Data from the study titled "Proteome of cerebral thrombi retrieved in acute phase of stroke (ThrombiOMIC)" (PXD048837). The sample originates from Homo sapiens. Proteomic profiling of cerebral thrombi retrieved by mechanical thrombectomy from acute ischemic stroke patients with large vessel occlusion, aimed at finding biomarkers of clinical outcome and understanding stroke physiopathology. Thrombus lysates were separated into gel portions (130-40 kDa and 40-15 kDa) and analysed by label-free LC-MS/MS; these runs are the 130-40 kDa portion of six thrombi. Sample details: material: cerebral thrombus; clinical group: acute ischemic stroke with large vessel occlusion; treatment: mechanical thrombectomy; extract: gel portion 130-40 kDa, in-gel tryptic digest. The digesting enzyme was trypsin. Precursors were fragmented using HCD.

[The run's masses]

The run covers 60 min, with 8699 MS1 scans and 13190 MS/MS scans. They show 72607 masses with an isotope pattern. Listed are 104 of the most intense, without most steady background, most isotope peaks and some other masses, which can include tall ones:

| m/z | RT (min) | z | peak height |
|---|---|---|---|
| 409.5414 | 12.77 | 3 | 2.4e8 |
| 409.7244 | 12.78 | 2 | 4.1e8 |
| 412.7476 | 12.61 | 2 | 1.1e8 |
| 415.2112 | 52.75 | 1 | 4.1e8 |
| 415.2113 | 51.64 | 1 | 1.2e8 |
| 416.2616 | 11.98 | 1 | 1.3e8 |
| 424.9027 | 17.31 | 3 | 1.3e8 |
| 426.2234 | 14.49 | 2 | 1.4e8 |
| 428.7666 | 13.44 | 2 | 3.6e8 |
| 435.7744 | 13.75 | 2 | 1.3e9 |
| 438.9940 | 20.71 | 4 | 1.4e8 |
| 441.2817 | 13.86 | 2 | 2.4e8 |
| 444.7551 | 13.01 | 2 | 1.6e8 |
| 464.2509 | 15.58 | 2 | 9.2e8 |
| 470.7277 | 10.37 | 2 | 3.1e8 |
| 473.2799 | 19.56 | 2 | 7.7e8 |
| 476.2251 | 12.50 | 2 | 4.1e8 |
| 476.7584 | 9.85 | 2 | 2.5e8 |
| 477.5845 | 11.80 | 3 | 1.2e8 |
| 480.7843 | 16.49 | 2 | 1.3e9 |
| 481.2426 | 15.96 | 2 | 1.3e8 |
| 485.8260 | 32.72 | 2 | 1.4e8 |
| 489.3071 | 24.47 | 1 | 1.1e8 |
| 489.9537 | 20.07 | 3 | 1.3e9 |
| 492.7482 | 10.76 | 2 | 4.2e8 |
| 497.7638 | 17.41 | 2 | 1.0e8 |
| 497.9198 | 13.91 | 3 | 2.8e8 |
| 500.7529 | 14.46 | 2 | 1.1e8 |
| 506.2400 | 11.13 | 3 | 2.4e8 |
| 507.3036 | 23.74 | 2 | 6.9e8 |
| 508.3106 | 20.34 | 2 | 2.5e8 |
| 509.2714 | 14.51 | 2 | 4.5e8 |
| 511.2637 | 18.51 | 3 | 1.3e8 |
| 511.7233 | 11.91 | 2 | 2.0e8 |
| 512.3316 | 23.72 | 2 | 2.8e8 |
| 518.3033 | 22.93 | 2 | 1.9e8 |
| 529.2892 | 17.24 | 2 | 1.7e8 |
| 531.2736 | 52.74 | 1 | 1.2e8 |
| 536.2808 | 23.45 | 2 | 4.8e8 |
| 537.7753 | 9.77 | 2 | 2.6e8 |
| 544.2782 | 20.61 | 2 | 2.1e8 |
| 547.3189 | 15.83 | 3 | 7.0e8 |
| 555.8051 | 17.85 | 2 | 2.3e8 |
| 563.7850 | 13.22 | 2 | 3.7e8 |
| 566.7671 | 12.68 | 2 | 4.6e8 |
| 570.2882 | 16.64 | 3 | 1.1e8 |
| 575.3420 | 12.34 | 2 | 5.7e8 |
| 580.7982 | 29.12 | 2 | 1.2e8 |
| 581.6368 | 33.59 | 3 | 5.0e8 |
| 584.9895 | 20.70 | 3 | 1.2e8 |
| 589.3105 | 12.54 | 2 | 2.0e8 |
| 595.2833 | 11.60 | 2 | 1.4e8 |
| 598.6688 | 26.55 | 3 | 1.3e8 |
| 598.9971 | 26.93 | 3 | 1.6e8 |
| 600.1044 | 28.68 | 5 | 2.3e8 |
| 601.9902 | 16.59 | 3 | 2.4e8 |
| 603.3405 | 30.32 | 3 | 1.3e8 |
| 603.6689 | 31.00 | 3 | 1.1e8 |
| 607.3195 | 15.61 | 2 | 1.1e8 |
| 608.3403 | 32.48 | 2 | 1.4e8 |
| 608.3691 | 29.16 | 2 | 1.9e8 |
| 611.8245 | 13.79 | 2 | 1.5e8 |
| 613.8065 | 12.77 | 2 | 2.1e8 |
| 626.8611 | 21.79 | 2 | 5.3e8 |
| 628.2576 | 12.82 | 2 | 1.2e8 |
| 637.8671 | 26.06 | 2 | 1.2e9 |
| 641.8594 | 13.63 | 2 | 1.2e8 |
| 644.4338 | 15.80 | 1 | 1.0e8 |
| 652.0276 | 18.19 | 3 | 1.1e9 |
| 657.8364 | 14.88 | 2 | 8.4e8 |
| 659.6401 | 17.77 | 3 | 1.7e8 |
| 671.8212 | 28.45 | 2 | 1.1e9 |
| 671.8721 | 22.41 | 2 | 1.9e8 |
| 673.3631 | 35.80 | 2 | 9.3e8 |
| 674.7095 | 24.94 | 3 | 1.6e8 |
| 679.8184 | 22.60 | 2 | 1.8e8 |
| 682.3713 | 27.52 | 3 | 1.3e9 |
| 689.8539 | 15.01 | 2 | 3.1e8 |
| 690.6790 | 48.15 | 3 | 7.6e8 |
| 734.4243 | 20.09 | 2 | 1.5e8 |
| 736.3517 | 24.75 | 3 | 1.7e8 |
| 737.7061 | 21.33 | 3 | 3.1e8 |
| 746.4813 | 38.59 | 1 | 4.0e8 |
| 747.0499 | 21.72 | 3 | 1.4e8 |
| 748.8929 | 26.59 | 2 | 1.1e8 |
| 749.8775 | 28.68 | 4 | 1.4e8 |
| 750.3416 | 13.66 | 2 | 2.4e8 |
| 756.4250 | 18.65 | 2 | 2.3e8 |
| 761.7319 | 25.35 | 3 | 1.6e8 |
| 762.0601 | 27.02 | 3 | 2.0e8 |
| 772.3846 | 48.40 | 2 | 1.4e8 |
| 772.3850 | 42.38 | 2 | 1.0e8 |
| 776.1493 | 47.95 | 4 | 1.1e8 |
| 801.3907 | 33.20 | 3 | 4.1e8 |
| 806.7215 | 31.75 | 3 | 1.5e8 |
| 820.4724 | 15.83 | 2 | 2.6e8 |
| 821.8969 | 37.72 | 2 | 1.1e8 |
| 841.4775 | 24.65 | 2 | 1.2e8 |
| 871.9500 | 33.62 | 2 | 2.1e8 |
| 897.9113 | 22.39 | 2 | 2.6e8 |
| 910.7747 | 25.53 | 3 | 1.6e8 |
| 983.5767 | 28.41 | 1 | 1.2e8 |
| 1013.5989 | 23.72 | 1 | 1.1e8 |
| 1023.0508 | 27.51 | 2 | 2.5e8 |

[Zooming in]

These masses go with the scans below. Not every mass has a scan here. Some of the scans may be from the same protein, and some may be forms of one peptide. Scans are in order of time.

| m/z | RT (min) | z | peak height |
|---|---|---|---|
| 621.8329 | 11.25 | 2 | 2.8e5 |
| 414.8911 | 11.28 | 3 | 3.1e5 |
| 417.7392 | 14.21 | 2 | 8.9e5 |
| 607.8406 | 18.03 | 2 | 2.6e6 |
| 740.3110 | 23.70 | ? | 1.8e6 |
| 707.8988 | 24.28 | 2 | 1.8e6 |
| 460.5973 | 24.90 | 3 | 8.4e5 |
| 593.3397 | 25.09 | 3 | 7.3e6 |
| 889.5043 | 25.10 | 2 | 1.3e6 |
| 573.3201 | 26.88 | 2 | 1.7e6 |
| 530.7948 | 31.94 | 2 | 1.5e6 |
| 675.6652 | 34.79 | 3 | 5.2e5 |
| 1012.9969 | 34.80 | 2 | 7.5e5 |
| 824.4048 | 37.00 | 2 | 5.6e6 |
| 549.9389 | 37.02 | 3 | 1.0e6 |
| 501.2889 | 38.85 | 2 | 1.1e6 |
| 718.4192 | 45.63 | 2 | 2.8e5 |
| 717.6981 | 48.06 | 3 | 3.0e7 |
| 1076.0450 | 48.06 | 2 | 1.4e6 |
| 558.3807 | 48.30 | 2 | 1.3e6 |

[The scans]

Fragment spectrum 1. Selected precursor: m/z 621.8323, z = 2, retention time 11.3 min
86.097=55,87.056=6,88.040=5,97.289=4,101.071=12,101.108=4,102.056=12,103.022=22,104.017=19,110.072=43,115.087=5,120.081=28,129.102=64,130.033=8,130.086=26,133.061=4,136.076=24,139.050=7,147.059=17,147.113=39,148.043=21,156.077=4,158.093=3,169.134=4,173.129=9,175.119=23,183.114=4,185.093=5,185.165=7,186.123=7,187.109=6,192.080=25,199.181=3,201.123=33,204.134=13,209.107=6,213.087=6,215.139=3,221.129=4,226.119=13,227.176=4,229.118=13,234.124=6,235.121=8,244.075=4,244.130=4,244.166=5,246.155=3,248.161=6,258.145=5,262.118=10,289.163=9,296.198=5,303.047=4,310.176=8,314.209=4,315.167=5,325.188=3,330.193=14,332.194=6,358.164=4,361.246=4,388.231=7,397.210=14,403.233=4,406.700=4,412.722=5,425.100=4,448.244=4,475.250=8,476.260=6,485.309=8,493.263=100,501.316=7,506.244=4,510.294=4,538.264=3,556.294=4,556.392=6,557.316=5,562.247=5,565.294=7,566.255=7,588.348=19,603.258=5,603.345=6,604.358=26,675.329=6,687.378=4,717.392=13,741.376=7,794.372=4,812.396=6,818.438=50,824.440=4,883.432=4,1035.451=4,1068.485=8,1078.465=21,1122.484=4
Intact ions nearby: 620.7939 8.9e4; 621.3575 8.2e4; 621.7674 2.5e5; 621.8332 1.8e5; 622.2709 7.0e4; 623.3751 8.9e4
What it could be:
  ISFAHNVAAQGK - 99%
Source protein: Rab GDP dissociation inhibitor beta (GDI2, P50395)
Ion assignments: 86.097 imm. L/I | 87.056 imm. N | 101.071 imm. Q | 101.108 imm. K | 110.072 imm. H | 120.081 imm. F | 129.102 y1-18 | 130.086 y1-17 | 147.113 y1 | 173.129 a2 | 183.114 b2-18 | 186.123 y2-18 | 187.109 y2-17 | 201.123 b2 | 204.134 y2 | 315.167 y3-17 | 332.194 y3 | 403.233 y4 | 412.722 y8^2 | 448.244 y9^2 | 556.294 b5 | 565.294 y11^2 | 687.378 y7 | 824.440 y8

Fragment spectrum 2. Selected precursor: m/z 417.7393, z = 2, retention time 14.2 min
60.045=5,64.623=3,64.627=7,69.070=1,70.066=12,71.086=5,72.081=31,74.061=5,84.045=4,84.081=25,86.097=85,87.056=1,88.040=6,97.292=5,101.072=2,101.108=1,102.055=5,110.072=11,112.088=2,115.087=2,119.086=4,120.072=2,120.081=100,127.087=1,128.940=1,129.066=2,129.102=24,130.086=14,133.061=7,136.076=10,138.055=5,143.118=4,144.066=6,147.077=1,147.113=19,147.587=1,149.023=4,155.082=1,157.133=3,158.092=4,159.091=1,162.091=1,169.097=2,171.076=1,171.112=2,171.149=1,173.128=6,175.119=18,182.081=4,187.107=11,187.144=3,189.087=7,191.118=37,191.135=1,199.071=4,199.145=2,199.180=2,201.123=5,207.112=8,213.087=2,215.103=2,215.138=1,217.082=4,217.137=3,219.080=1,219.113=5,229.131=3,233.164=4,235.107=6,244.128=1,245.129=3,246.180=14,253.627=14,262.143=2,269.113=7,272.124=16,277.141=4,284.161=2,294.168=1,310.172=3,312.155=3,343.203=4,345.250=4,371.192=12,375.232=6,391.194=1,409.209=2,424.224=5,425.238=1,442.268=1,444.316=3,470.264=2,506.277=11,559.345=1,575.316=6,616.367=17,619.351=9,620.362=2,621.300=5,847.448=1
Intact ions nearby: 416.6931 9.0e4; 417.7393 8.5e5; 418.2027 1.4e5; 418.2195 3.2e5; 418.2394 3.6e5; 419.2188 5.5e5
What it could be:
  AFGDVVVK - 99%
Source protein: Receptor-type tyrosine-protein phosphatase C (PTPRC, P08575)
Ion assignments: 72.081 imm. V | 84.081 imm. K-17 | 88.040 imm. D | 101.108 imm. K | 120.081 imm. F | 129.102 y1-18 | 130.086 y1-17 | 147.113 y1 | 191.118 a2 | 219.113 b2 | 246.180 y2 | 272.124 int(GDV) | 345.250 y3 | 371.192 int(GDVV) | 444.316 y4 | 559.345 y5 | 616.367 y6

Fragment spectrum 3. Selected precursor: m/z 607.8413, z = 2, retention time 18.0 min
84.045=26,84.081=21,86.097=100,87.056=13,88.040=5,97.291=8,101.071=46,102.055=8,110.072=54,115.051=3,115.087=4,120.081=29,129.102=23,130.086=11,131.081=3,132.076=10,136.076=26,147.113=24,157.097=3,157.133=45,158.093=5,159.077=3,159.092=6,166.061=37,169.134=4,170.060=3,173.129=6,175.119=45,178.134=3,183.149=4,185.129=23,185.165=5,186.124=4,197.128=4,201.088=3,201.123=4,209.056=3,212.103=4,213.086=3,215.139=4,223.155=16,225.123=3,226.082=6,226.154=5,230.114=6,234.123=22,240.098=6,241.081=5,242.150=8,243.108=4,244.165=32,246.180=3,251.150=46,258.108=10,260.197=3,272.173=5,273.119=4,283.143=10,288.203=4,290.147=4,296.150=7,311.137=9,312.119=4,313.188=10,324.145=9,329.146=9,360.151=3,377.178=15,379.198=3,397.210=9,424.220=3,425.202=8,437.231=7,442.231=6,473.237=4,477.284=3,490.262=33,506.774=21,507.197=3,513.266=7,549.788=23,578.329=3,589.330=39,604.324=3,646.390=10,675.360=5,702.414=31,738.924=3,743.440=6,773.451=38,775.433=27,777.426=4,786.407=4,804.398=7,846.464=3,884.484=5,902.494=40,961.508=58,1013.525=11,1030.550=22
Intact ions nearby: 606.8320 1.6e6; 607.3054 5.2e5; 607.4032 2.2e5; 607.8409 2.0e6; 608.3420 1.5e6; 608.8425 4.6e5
What it could be:
  ALQEALVLSDR - 99%
Source protein: Thymidine phosphorylase (TYMP, P19971)
Ion assignments: 84.045 imm. E-18 | 86.097 imm. L/I | 88.040 imm. D | 101.071 imm. Q | 102.055 imm. E | 157.133 a2 | 158.093 y1-17 | 175.119 y1 | 185.129 b2 | 273.119 y2-17 | 290.147 y2 | 311.137 int(QEA-18) | 313.188 b3 | 329.146 int(QEA) | 360.151 y3-17 | 377.178 y3 | 424.220 b4-18 | 425.202 b4-17 | 442.231 b4 | 473.237 y4-17 | 490.262 y4 | 506.774 y9-18^2 | 513.266 b5 | 589.330 y5 | 702.414 y6 | 773.451 y7 | 884.484 y8-18 | 902.494 y8 | 1013.525 y9-17 | 1030.550 y9

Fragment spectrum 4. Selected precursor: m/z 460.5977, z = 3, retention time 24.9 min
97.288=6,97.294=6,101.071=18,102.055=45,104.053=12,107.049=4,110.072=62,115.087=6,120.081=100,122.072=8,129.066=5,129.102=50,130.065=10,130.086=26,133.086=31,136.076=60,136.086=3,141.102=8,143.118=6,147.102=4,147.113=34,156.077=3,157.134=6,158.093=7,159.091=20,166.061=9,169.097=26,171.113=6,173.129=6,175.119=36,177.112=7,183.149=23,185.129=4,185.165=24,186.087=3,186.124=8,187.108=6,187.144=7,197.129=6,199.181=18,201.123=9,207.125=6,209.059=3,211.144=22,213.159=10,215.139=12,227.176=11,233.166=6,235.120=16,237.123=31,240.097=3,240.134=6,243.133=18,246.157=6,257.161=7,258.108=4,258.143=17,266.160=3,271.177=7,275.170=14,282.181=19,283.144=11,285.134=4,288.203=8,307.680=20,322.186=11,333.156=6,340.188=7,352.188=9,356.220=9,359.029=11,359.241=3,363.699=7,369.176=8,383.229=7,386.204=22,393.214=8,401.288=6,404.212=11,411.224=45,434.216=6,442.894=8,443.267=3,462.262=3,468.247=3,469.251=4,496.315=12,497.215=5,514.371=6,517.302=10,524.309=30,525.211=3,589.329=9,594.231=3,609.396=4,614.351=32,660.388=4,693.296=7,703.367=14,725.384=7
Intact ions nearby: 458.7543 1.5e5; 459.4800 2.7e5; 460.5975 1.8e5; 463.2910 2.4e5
What it could be:
  PALELLEPIEQK - 99%
Source protein: Rab GDP dissociation inhibitor beta (GDI2, P50395)
Ion assignments: 101.071 imm. Q | 102.055 imm. E | 129.102 y1-18 | 130.086 y1-17 | 141.102 a2 | 147.113 y1 | 169.097 b2 | 257.161 y2-18 | 258.143 y2-17 | 275.170 y2 | 282.181 b3 | 307.680 y5^2 | 340.188 int(LEP) | 356.220 int(LEL) | 383.229 a4 | 386.204 y3-18 | 393.214 b4-18 | 404.212 y3 | 411.224 b4 | 468.247 int(PIEQ) | 496.315 a5 | 517.302 y4 | 524.309 b5 | 614.351 y5 | 725.384 y6-18

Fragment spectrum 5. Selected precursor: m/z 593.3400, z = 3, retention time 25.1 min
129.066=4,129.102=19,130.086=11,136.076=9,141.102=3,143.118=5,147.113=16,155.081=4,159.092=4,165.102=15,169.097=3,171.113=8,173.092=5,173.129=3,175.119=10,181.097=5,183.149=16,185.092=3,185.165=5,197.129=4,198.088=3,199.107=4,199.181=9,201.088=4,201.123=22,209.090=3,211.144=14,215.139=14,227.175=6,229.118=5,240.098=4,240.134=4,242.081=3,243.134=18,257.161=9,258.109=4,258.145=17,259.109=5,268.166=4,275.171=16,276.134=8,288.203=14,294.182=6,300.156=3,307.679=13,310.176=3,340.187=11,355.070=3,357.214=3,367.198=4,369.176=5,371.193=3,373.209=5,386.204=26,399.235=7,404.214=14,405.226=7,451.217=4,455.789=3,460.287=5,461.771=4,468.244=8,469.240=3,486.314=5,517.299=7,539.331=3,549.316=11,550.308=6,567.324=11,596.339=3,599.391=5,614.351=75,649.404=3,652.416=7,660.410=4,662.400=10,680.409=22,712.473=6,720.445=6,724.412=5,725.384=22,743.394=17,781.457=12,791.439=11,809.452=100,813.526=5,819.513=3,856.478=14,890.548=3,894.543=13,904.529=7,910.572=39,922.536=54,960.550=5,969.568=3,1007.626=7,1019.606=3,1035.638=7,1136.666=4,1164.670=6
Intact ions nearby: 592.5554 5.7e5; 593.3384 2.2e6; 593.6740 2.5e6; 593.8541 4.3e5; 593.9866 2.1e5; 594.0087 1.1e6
Compared with scan 4, the neutral mass is about 398.23 Da heavier. Shared peaks include scan 4's y1, y2, y3, y4, y5 and y5^2. Shifted by that mass: that scan's b2 to 567.324 (b5 here), b3 to 680.409 (b6 here), b4 to 809.452 (b7 here), b5 to 922.536 (b8 here).
What it could be:
  EIRPALELLEPIEQK - 99%
Source protein: Rab GDP dissociation inhibitor beta (GDI2, P50395)
Ion assignments: 129.102 y1-18 | 130.086 y1-17 | 141.102 int(PA-28) | 147.113 y1 | 169.097 int(PA) | 183.149 int(PI-28) | 199.181 int(LL-28) | 211.144 int(PI) | 215.139 a2 | 227.175 int(LL) | 240.098 int(EQ-18) | 240.134 b4-17^2 | 243.134 b2 | 257.161 y2-18 | 258.109 int(EQ) | 258.145 y2-17 | 275.171 y2 | 307.679 y5^2 | 340.187 int(LEP) | 371.193 int(IEQ) | 386.204 y3-18 | 399.235 b3 | 404.214 y3 | 405.226 b7^2 | 461.771 b8^2 | 468.244 int(PIEQ) | 517.299 y4 | 539.331 a5 | 549.316 b5-18 | 567.324 b5 | 596.339 y5-18 | 614.351 y5 | 652.416 a6 | 662.400 b6-18 | 680.409 b6 | 725.384 y6-18 | 743.394 y6 | 781.457 a7 | 791.439 b7-18 | 809.452 b7 | 856.478 y7 | 894.543 a8 | 904.529 b8-18 | 922.536 b8 | 969.568 y8 | 1136.666 a10 | 1164.670 b10

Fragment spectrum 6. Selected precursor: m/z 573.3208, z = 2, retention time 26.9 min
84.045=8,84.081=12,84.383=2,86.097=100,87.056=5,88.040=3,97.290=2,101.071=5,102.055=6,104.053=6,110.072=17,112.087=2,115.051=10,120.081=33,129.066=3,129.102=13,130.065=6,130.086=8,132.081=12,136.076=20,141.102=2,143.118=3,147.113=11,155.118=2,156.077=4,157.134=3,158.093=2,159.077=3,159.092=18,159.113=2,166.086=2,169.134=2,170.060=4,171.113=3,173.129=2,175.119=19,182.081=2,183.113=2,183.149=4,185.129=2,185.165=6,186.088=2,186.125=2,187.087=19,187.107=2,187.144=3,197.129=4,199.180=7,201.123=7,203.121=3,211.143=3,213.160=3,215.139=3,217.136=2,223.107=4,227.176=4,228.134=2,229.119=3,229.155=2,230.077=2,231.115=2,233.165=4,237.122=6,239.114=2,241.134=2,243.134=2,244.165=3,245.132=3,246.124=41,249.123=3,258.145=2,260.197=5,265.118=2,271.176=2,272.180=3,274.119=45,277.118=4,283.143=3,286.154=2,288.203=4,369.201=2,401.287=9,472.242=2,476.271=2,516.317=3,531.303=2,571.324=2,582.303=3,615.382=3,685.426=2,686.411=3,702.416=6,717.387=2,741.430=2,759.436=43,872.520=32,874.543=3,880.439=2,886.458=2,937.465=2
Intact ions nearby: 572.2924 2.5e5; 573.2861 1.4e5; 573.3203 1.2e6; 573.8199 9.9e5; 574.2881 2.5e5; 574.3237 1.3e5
What it could be:
  SWIGSVDILR - 99%
Source protein: Protein-glutamine gamma-glutamyltransferase 2 (TGM2, P21980)
Ion assignments: 86.097 imm. L/I | 88.040 imm. D | 112.087 imm. R-17 | 143.118 int(IG-28) | 158.093 y1-17 | 159.092 imm. W | 159.113 int(SV-28) | 171.113 int(IG) | 175.119 y1 | 187.107 int(SV) | 199.180 int(IL-28) | 201.123 int(DI-28) | 227.176 int(IL) | 229.119 int(DI) | 246.124 a2 | 258.145 int(IGS) | 271.176 y2-17 | 274.119 b2 | 288.203 y2 | 401.287 y3 | 516.317 y4 | 615.382 y5 | 702.416 y6 | 741.430 y7-18 | 759.436 y7 | 872.520 y8

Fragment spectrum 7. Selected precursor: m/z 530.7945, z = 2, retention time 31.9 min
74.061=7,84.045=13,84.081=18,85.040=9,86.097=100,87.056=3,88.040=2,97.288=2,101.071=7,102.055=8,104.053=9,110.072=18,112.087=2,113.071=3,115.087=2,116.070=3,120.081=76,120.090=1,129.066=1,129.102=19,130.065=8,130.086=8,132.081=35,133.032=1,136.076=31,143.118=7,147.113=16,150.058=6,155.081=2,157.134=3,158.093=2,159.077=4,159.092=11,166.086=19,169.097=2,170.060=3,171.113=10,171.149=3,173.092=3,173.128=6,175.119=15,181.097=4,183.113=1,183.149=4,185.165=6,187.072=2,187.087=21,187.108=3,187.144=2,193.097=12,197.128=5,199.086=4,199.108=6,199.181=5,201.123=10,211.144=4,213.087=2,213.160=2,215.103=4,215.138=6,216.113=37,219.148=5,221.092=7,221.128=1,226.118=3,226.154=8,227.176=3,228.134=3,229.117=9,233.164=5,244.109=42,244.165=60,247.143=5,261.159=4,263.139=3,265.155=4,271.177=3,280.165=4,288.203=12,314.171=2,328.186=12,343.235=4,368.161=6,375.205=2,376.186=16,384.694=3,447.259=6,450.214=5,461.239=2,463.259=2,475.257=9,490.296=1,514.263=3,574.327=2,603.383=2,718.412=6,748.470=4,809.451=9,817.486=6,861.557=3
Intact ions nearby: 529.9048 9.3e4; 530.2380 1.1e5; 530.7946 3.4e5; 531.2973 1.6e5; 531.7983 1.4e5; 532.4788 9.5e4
What it could be:
  GWVDLFVPK - 99%
Source protein: Thyroxine-binding globulin (SERPINA7, P05543)
Ion assignments: 84.081 imm. K-17 | 86.097 imm. L/I | 88.040 imm. D | 120.081 imm. F | 129.102 y1-18 | 130.086 y1-17 | 147.113 y1 | 159.092 imm. W | 216.113 a2 | 226.154 y2-18 | 244.109 b2 | 244.165 y2 | 328.186 int(VDL) | 343.235 y3 | 376.186 int(DLF) | 475.257 int(VDLF) | 490.296 y4 | 514.263 int(WVDL) | 603.383 y5 | 718.412 y6 | 817.486 y7

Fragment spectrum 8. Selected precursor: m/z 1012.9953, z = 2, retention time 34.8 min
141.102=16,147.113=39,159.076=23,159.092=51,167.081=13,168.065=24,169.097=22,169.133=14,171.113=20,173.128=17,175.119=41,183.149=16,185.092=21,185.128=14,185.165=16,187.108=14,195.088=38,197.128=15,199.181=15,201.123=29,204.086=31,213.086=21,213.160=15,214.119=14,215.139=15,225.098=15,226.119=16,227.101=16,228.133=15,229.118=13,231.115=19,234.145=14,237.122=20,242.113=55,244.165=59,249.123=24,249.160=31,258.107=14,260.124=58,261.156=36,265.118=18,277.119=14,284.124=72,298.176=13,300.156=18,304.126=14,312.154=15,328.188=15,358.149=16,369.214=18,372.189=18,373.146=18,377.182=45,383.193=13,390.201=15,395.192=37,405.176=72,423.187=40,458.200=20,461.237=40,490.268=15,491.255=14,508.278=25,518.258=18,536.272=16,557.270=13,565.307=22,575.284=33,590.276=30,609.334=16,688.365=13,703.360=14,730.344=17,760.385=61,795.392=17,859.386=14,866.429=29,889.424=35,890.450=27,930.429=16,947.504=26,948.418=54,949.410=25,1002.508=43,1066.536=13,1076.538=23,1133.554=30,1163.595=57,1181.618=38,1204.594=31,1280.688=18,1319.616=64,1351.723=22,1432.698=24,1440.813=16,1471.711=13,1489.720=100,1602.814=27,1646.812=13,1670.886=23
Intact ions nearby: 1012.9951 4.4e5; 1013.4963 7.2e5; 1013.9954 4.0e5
What it could be:
  TGTYIGIDAMLEGLEAENK - 99%
Source protein: Receptor-type tyrosine-protein phosphatase C (PTPRC, P08575)
Ion assignments: 147.113 y1 | 159.076 b2 | 242.113 b3-18 | 260.124 b3 | 261.156 y2 | 300.156 int(IDA) | 372.189 y3-18 | 390.201 y3 | 395.192 a4 | 405.176 b4-18 | 423.187 b4 | 461.237 y4 | 508.278 a5 | 518.258 b5-18 | 536.272 b5 | 575.284 b6-18 | 590.276 y5 | 688.365 b7-18 | 703.360 y6 | 760.385 y7 | 889.424 y8 | 1002.508 y9 | 1133.554 y10 | 1204.594 y11 | 1319.616 y12 | 1432.698 y13 | 1471.711 y14-18 | 1489.720 y14 | 1602.814 y15

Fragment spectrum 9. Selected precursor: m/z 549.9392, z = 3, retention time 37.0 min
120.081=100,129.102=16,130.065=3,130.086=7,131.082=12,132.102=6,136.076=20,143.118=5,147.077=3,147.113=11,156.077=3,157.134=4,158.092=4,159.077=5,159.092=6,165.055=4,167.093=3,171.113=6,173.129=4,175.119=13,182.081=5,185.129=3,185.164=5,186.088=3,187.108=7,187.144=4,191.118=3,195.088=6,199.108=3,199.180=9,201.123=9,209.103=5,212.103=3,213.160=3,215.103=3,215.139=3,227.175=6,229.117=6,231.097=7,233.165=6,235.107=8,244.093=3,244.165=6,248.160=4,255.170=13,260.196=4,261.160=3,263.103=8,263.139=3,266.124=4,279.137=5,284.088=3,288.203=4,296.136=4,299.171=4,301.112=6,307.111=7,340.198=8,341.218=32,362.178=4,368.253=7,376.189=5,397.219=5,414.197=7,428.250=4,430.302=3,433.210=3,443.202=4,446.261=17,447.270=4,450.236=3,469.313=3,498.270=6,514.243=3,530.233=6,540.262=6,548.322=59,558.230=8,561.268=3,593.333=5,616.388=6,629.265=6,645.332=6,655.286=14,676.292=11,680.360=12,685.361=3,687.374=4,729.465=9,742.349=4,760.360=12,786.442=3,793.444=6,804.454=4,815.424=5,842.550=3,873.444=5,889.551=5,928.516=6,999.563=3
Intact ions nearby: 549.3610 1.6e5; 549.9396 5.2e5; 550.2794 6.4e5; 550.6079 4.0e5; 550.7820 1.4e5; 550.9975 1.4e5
What it could be:
  FDLGQDVIDFTGHAL - 99%
Source protein: Rab GDP dissociation inhibitor beta (GDI2, P50395) (or a close relative)
Ion assignments: 120.081 imm. F | 132.102 y1 | 185.129 y2-18 | 235.107 a2 | 263.103 b2 | 266.124 int(GHA) | 296.136 int(TGH) | 299.171 int(LGQ) | 301.112 int(GQD) | 340.198 y3 | 376.189 b3 | 397.219 y4 | 414.197 int(DLGQ) | 433.210 b4 | 443.202 int(FTGH) | 498.270 y5 | 561.268 b5 | 645.332 y6 | 676.292 b6 | 742.349 y7-18 | 760.360 y7 | 873.444 y8

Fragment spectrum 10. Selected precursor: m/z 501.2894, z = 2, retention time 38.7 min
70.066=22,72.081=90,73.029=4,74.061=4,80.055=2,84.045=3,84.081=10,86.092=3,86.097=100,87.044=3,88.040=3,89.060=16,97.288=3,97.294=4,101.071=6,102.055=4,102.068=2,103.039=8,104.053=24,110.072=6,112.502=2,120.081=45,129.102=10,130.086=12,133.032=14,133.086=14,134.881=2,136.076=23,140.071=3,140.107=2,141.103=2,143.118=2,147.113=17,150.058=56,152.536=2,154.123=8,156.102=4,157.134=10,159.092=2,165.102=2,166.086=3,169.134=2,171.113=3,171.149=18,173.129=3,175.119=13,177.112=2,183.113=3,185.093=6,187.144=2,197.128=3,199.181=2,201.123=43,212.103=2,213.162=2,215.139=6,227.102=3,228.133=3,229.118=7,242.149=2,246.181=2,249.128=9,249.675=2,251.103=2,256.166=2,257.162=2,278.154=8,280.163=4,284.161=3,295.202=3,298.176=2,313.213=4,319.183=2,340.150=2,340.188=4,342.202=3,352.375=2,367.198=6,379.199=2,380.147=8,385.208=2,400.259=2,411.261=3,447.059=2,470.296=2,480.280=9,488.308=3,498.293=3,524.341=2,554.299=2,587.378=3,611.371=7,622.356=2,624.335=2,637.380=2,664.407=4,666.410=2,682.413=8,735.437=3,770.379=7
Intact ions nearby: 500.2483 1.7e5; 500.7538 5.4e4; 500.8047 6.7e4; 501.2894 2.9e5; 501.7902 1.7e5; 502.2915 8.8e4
What it could be:
  SPVTLLAAVM - 99%
Source protein: Lipopolysaccharide-binding protein (LBP, P18428)
Ion assignments: 70.066 imm. P | 72.081 imm. V | 74.061 imm. T | 86.097 imm. L/I | 104.053 imm. M | 143.118 int(AV-28) | 150.058 y1 | 169.134 int(PV-28) | 171.113 int(AV) | 173.129 int(VT-28) | 183.113 int(VT-18) | 185.093 b2 | 187.144 int(TL-28) | 197.128 int(PV) | 201.123 int(VT) | 215.139 int(TL) | 242.149 int(AAV) | 249.128 y2 | 256.166 a3 | 280.163 int(PVT-18) | 284.161 b3 | 298.176 int(PVT) | 367.198 b4-18 | 385.208 b4 | 411.261 int(PVTL) | 470.296 a5 | 480.280 b5-18 | 498.293 b5 | 524.341 int(PVTLL) | 611.371 b6 | 664.407 b7-18 | 682.413 b7 | 735.437 b8-18

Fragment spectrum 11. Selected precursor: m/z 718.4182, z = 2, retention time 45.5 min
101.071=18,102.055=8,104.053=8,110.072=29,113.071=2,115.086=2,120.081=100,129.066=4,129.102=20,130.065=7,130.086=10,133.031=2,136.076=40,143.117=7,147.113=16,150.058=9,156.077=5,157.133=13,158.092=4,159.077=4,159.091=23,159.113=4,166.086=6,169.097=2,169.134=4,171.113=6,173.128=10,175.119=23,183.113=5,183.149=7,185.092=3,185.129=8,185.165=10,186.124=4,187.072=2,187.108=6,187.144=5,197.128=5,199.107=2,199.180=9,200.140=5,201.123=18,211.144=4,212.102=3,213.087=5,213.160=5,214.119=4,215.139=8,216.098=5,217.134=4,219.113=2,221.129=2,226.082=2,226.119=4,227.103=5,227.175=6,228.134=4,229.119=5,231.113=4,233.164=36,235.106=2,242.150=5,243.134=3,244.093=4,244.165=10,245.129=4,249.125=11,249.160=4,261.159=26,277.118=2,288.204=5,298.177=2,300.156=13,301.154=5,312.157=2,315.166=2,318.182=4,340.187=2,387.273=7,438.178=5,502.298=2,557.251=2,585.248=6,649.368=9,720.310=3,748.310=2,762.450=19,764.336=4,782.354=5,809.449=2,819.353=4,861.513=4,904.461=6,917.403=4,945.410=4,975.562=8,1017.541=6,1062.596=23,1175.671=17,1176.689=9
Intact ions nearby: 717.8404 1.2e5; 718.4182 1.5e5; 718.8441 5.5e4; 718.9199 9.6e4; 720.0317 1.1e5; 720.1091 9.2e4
What it could be:
  FLLSNVLFDVLR - 99%
Source protein: E3 ubiquitin-protein ligase RNF123 (RNF123, Q5XPI4)
Ion assignments: 120.081 imm. F | 158.092 y1-17 | 175.119 y1 | 233.164 a2 | 261.159 b2 | 288.204 y2 | 315.166 int(LSN) | 387.273 y3 | 502.298 y4 | 649.368 y5 | 762.450 y6 | 861.513 y7 | 975.562 y8 | 1062.596 y9 | 1175.671 y10

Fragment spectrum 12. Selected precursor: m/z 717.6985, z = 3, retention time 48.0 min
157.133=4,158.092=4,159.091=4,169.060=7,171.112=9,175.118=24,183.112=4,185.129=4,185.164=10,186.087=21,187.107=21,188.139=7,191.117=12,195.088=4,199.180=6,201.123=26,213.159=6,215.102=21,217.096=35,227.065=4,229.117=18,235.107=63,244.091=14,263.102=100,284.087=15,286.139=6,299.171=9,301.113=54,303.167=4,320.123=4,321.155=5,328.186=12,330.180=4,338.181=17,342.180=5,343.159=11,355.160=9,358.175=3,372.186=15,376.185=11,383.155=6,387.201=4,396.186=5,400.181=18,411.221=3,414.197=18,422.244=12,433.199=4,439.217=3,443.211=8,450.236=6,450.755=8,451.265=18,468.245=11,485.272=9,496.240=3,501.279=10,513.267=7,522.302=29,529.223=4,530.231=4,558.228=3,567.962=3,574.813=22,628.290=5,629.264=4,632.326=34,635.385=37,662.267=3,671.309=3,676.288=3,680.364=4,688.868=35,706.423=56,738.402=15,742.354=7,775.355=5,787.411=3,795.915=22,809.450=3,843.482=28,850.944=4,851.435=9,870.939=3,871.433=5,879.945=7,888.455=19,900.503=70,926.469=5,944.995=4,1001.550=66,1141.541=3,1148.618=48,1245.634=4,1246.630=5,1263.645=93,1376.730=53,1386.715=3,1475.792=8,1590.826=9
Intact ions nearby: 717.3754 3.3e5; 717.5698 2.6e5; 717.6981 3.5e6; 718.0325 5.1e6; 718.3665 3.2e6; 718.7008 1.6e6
Compared with scan 9, the neutral mass is about 503.28 Da heavier. Shared peaks include scan 9's b2, b3 and b6. Shifted by that mass: that scan's y1 to 635.385 (y5 here), y3 to 843.482 (y7 here), y4 to 900.503 (y8 here), y5 to 1001.550 (y9 here), y6 to 1148.618 (y10 here).
What it could be:
  FDLGQDVIDFTGHALALYR - 99%
Source protein: Rab GDP dissociation inhibitor beta (GDI2, P50395) (or a close relative)
Ion assignments: 157.133 int(AL-28) | 158.092 y1-17 | 171.112 int(LG) | 175.118 y1 | 185.129 int(AL) | 185.164 int(VI-28) | 186.087 int(GQ) | 187.107 int(DV-28) | 195.088 int(GH) | 201.123 int(DL-28) | 213.159 int(VI) | 215.102 int(DV) | 229.117 int(DL) | 235.107 a2 | 244.091 int(QD) | 263.102 b2 | 286.139 int(DLG) | 299.171 int(LGQ) | 301.113 int(GQD) | 321.155 y2-17 | 328.186 int(DVI) | 338.181 y2 | 343.159 int(QDV) | 358.175 b3-18 | 376.185 b3 | 400.181 int(GQDV) | 414.197 int(DLGQ) | 422.244 y7^2 | 443.211 int(DVID) | 450.755 y8^2 | 451.265 y3 | 501.279 y9^2 | 522.302 y4 | 574.813 y10^2 | 632.326 y11^2 | 635.385 y5 | 676.288 b6 | 688.868 y12^2 | 706.423 y6 | 738.402 y13^2 | 775.355 b7 | 795.915 y14^2 | 843.482 y7 | 850.944 y15-18^2 | 851.435 y15-17^2 | 879.945 y16-17^2 | 900.503 y8 | 944.995 y17^2 | 1001.550 y9 | 1148.618 y10 | 1245.634 y11-18 | 1246.630 y11-18 iso1 | 1263.645 y11 | 1376.730 y12 | 1475.792 y13 | 1590.826 y14

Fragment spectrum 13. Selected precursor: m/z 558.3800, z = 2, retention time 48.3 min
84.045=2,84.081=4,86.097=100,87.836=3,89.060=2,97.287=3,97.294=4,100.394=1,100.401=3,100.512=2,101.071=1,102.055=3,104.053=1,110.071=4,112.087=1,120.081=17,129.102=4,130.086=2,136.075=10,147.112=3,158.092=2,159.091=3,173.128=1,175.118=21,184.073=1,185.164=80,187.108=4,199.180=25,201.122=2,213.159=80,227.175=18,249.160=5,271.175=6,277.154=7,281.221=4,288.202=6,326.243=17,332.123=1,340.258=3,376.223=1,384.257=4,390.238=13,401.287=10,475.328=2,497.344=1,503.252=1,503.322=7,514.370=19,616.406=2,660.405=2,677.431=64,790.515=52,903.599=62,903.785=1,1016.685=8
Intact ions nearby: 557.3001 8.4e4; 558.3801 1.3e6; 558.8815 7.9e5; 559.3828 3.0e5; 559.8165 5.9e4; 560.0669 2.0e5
What it could be:
  VLLLYILLR - 99%
Source protein: Syntaxin-binding protein 2 (STXBP2, Q15833)
Ion assignments: 86.097 imm. L/I | 112.087 imm. R-17 | 136.075 imm. Y | 158.092 y1-17 | 175.118 y1 | 185.164 a2 | 199.180 int(LL-28) | 213.159 b2 | 227.175 int(LL) | 249.160 int(LY-28) | 271.175 y2-17 | 277.154 int(LY) | 288.202 y2 | 326.243 b3 | 340.258 int(LLL) | 384.257 y3-17 | 390.238 int(LLY) | 401.287 y3 | 497.344 y4-17 | 503.322 int(LLLY) | 514.370 y4 | 660.405 y5-17 | 677.431 y5 | 790.515 y6 | 903.599 y7 | 1016.685 y8

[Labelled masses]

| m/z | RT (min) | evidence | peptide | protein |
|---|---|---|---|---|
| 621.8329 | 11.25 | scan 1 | ISFAHNVAAQGK | GDI2 |
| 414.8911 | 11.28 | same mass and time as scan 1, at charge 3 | ISFAHNVAAQGK | GDI2 |
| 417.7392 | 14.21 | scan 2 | AFGDVVVK | PTPRC |
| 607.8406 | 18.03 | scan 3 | ALQEALVLSDR | TYMP |
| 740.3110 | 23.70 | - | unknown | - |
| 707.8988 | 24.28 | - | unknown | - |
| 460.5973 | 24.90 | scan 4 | PALELLEPIEQK | GDI2 |
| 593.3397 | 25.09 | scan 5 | EIRPALELLEPIEQK | GDI2 |
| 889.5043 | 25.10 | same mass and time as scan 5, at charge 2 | EIRPALELLEPIEQK | GDI2 |
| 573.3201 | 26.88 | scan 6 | SWIGSVDILR | TGM2 |
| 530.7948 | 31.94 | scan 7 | GWVDLFVPK | SERPINA7 |
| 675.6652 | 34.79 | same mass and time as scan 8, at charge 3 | TGTYIGIDAMLEGLEAENK | PTPRC |
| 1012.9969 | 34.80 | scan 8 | TGTYIGIDAMLEGLEAENK | PTPRC |
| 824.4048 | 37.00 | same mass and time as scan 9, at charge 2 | FDLGQDVIDFTGHAL | GDI2 (or a close relative) |
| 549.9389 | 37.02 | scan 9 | FDLGQDVIDFTGHAL | GDI2 (or a close relative) |
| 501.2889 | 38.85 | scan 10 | SPVTLLAAVM | LBP |
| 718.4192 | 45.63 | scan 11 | FLLSNVLFDVLR | RNF123 |
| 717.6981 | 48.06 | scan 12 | FDLGQDVIDFTGHALALYR | GDI2 (or a close relative) |
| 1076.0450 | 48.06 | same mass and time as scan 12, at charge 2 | FDLGQDVIDFTGHALALYR | GDI2 (or a close relative) |
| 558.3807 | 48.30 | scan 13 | VLLLYILLR | STXBP2 |

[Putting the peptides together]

- Scans 1, 4, 5, 9 and 12: 5 peptides of Rab GDP dissociation inhibitor beta (GDI2, P50395). These scans cover residues 175-193, 337-348 and 365-379 of its 445 residues. 2 of the peptides could also come from a close relative.
- Scans 2 and 8: 2 peptides of Receptor-type tyrosine-protein phosphatase C (PTPRC, P08575). These scans cover residues 775-782 and 860-878 of its 1306 residues.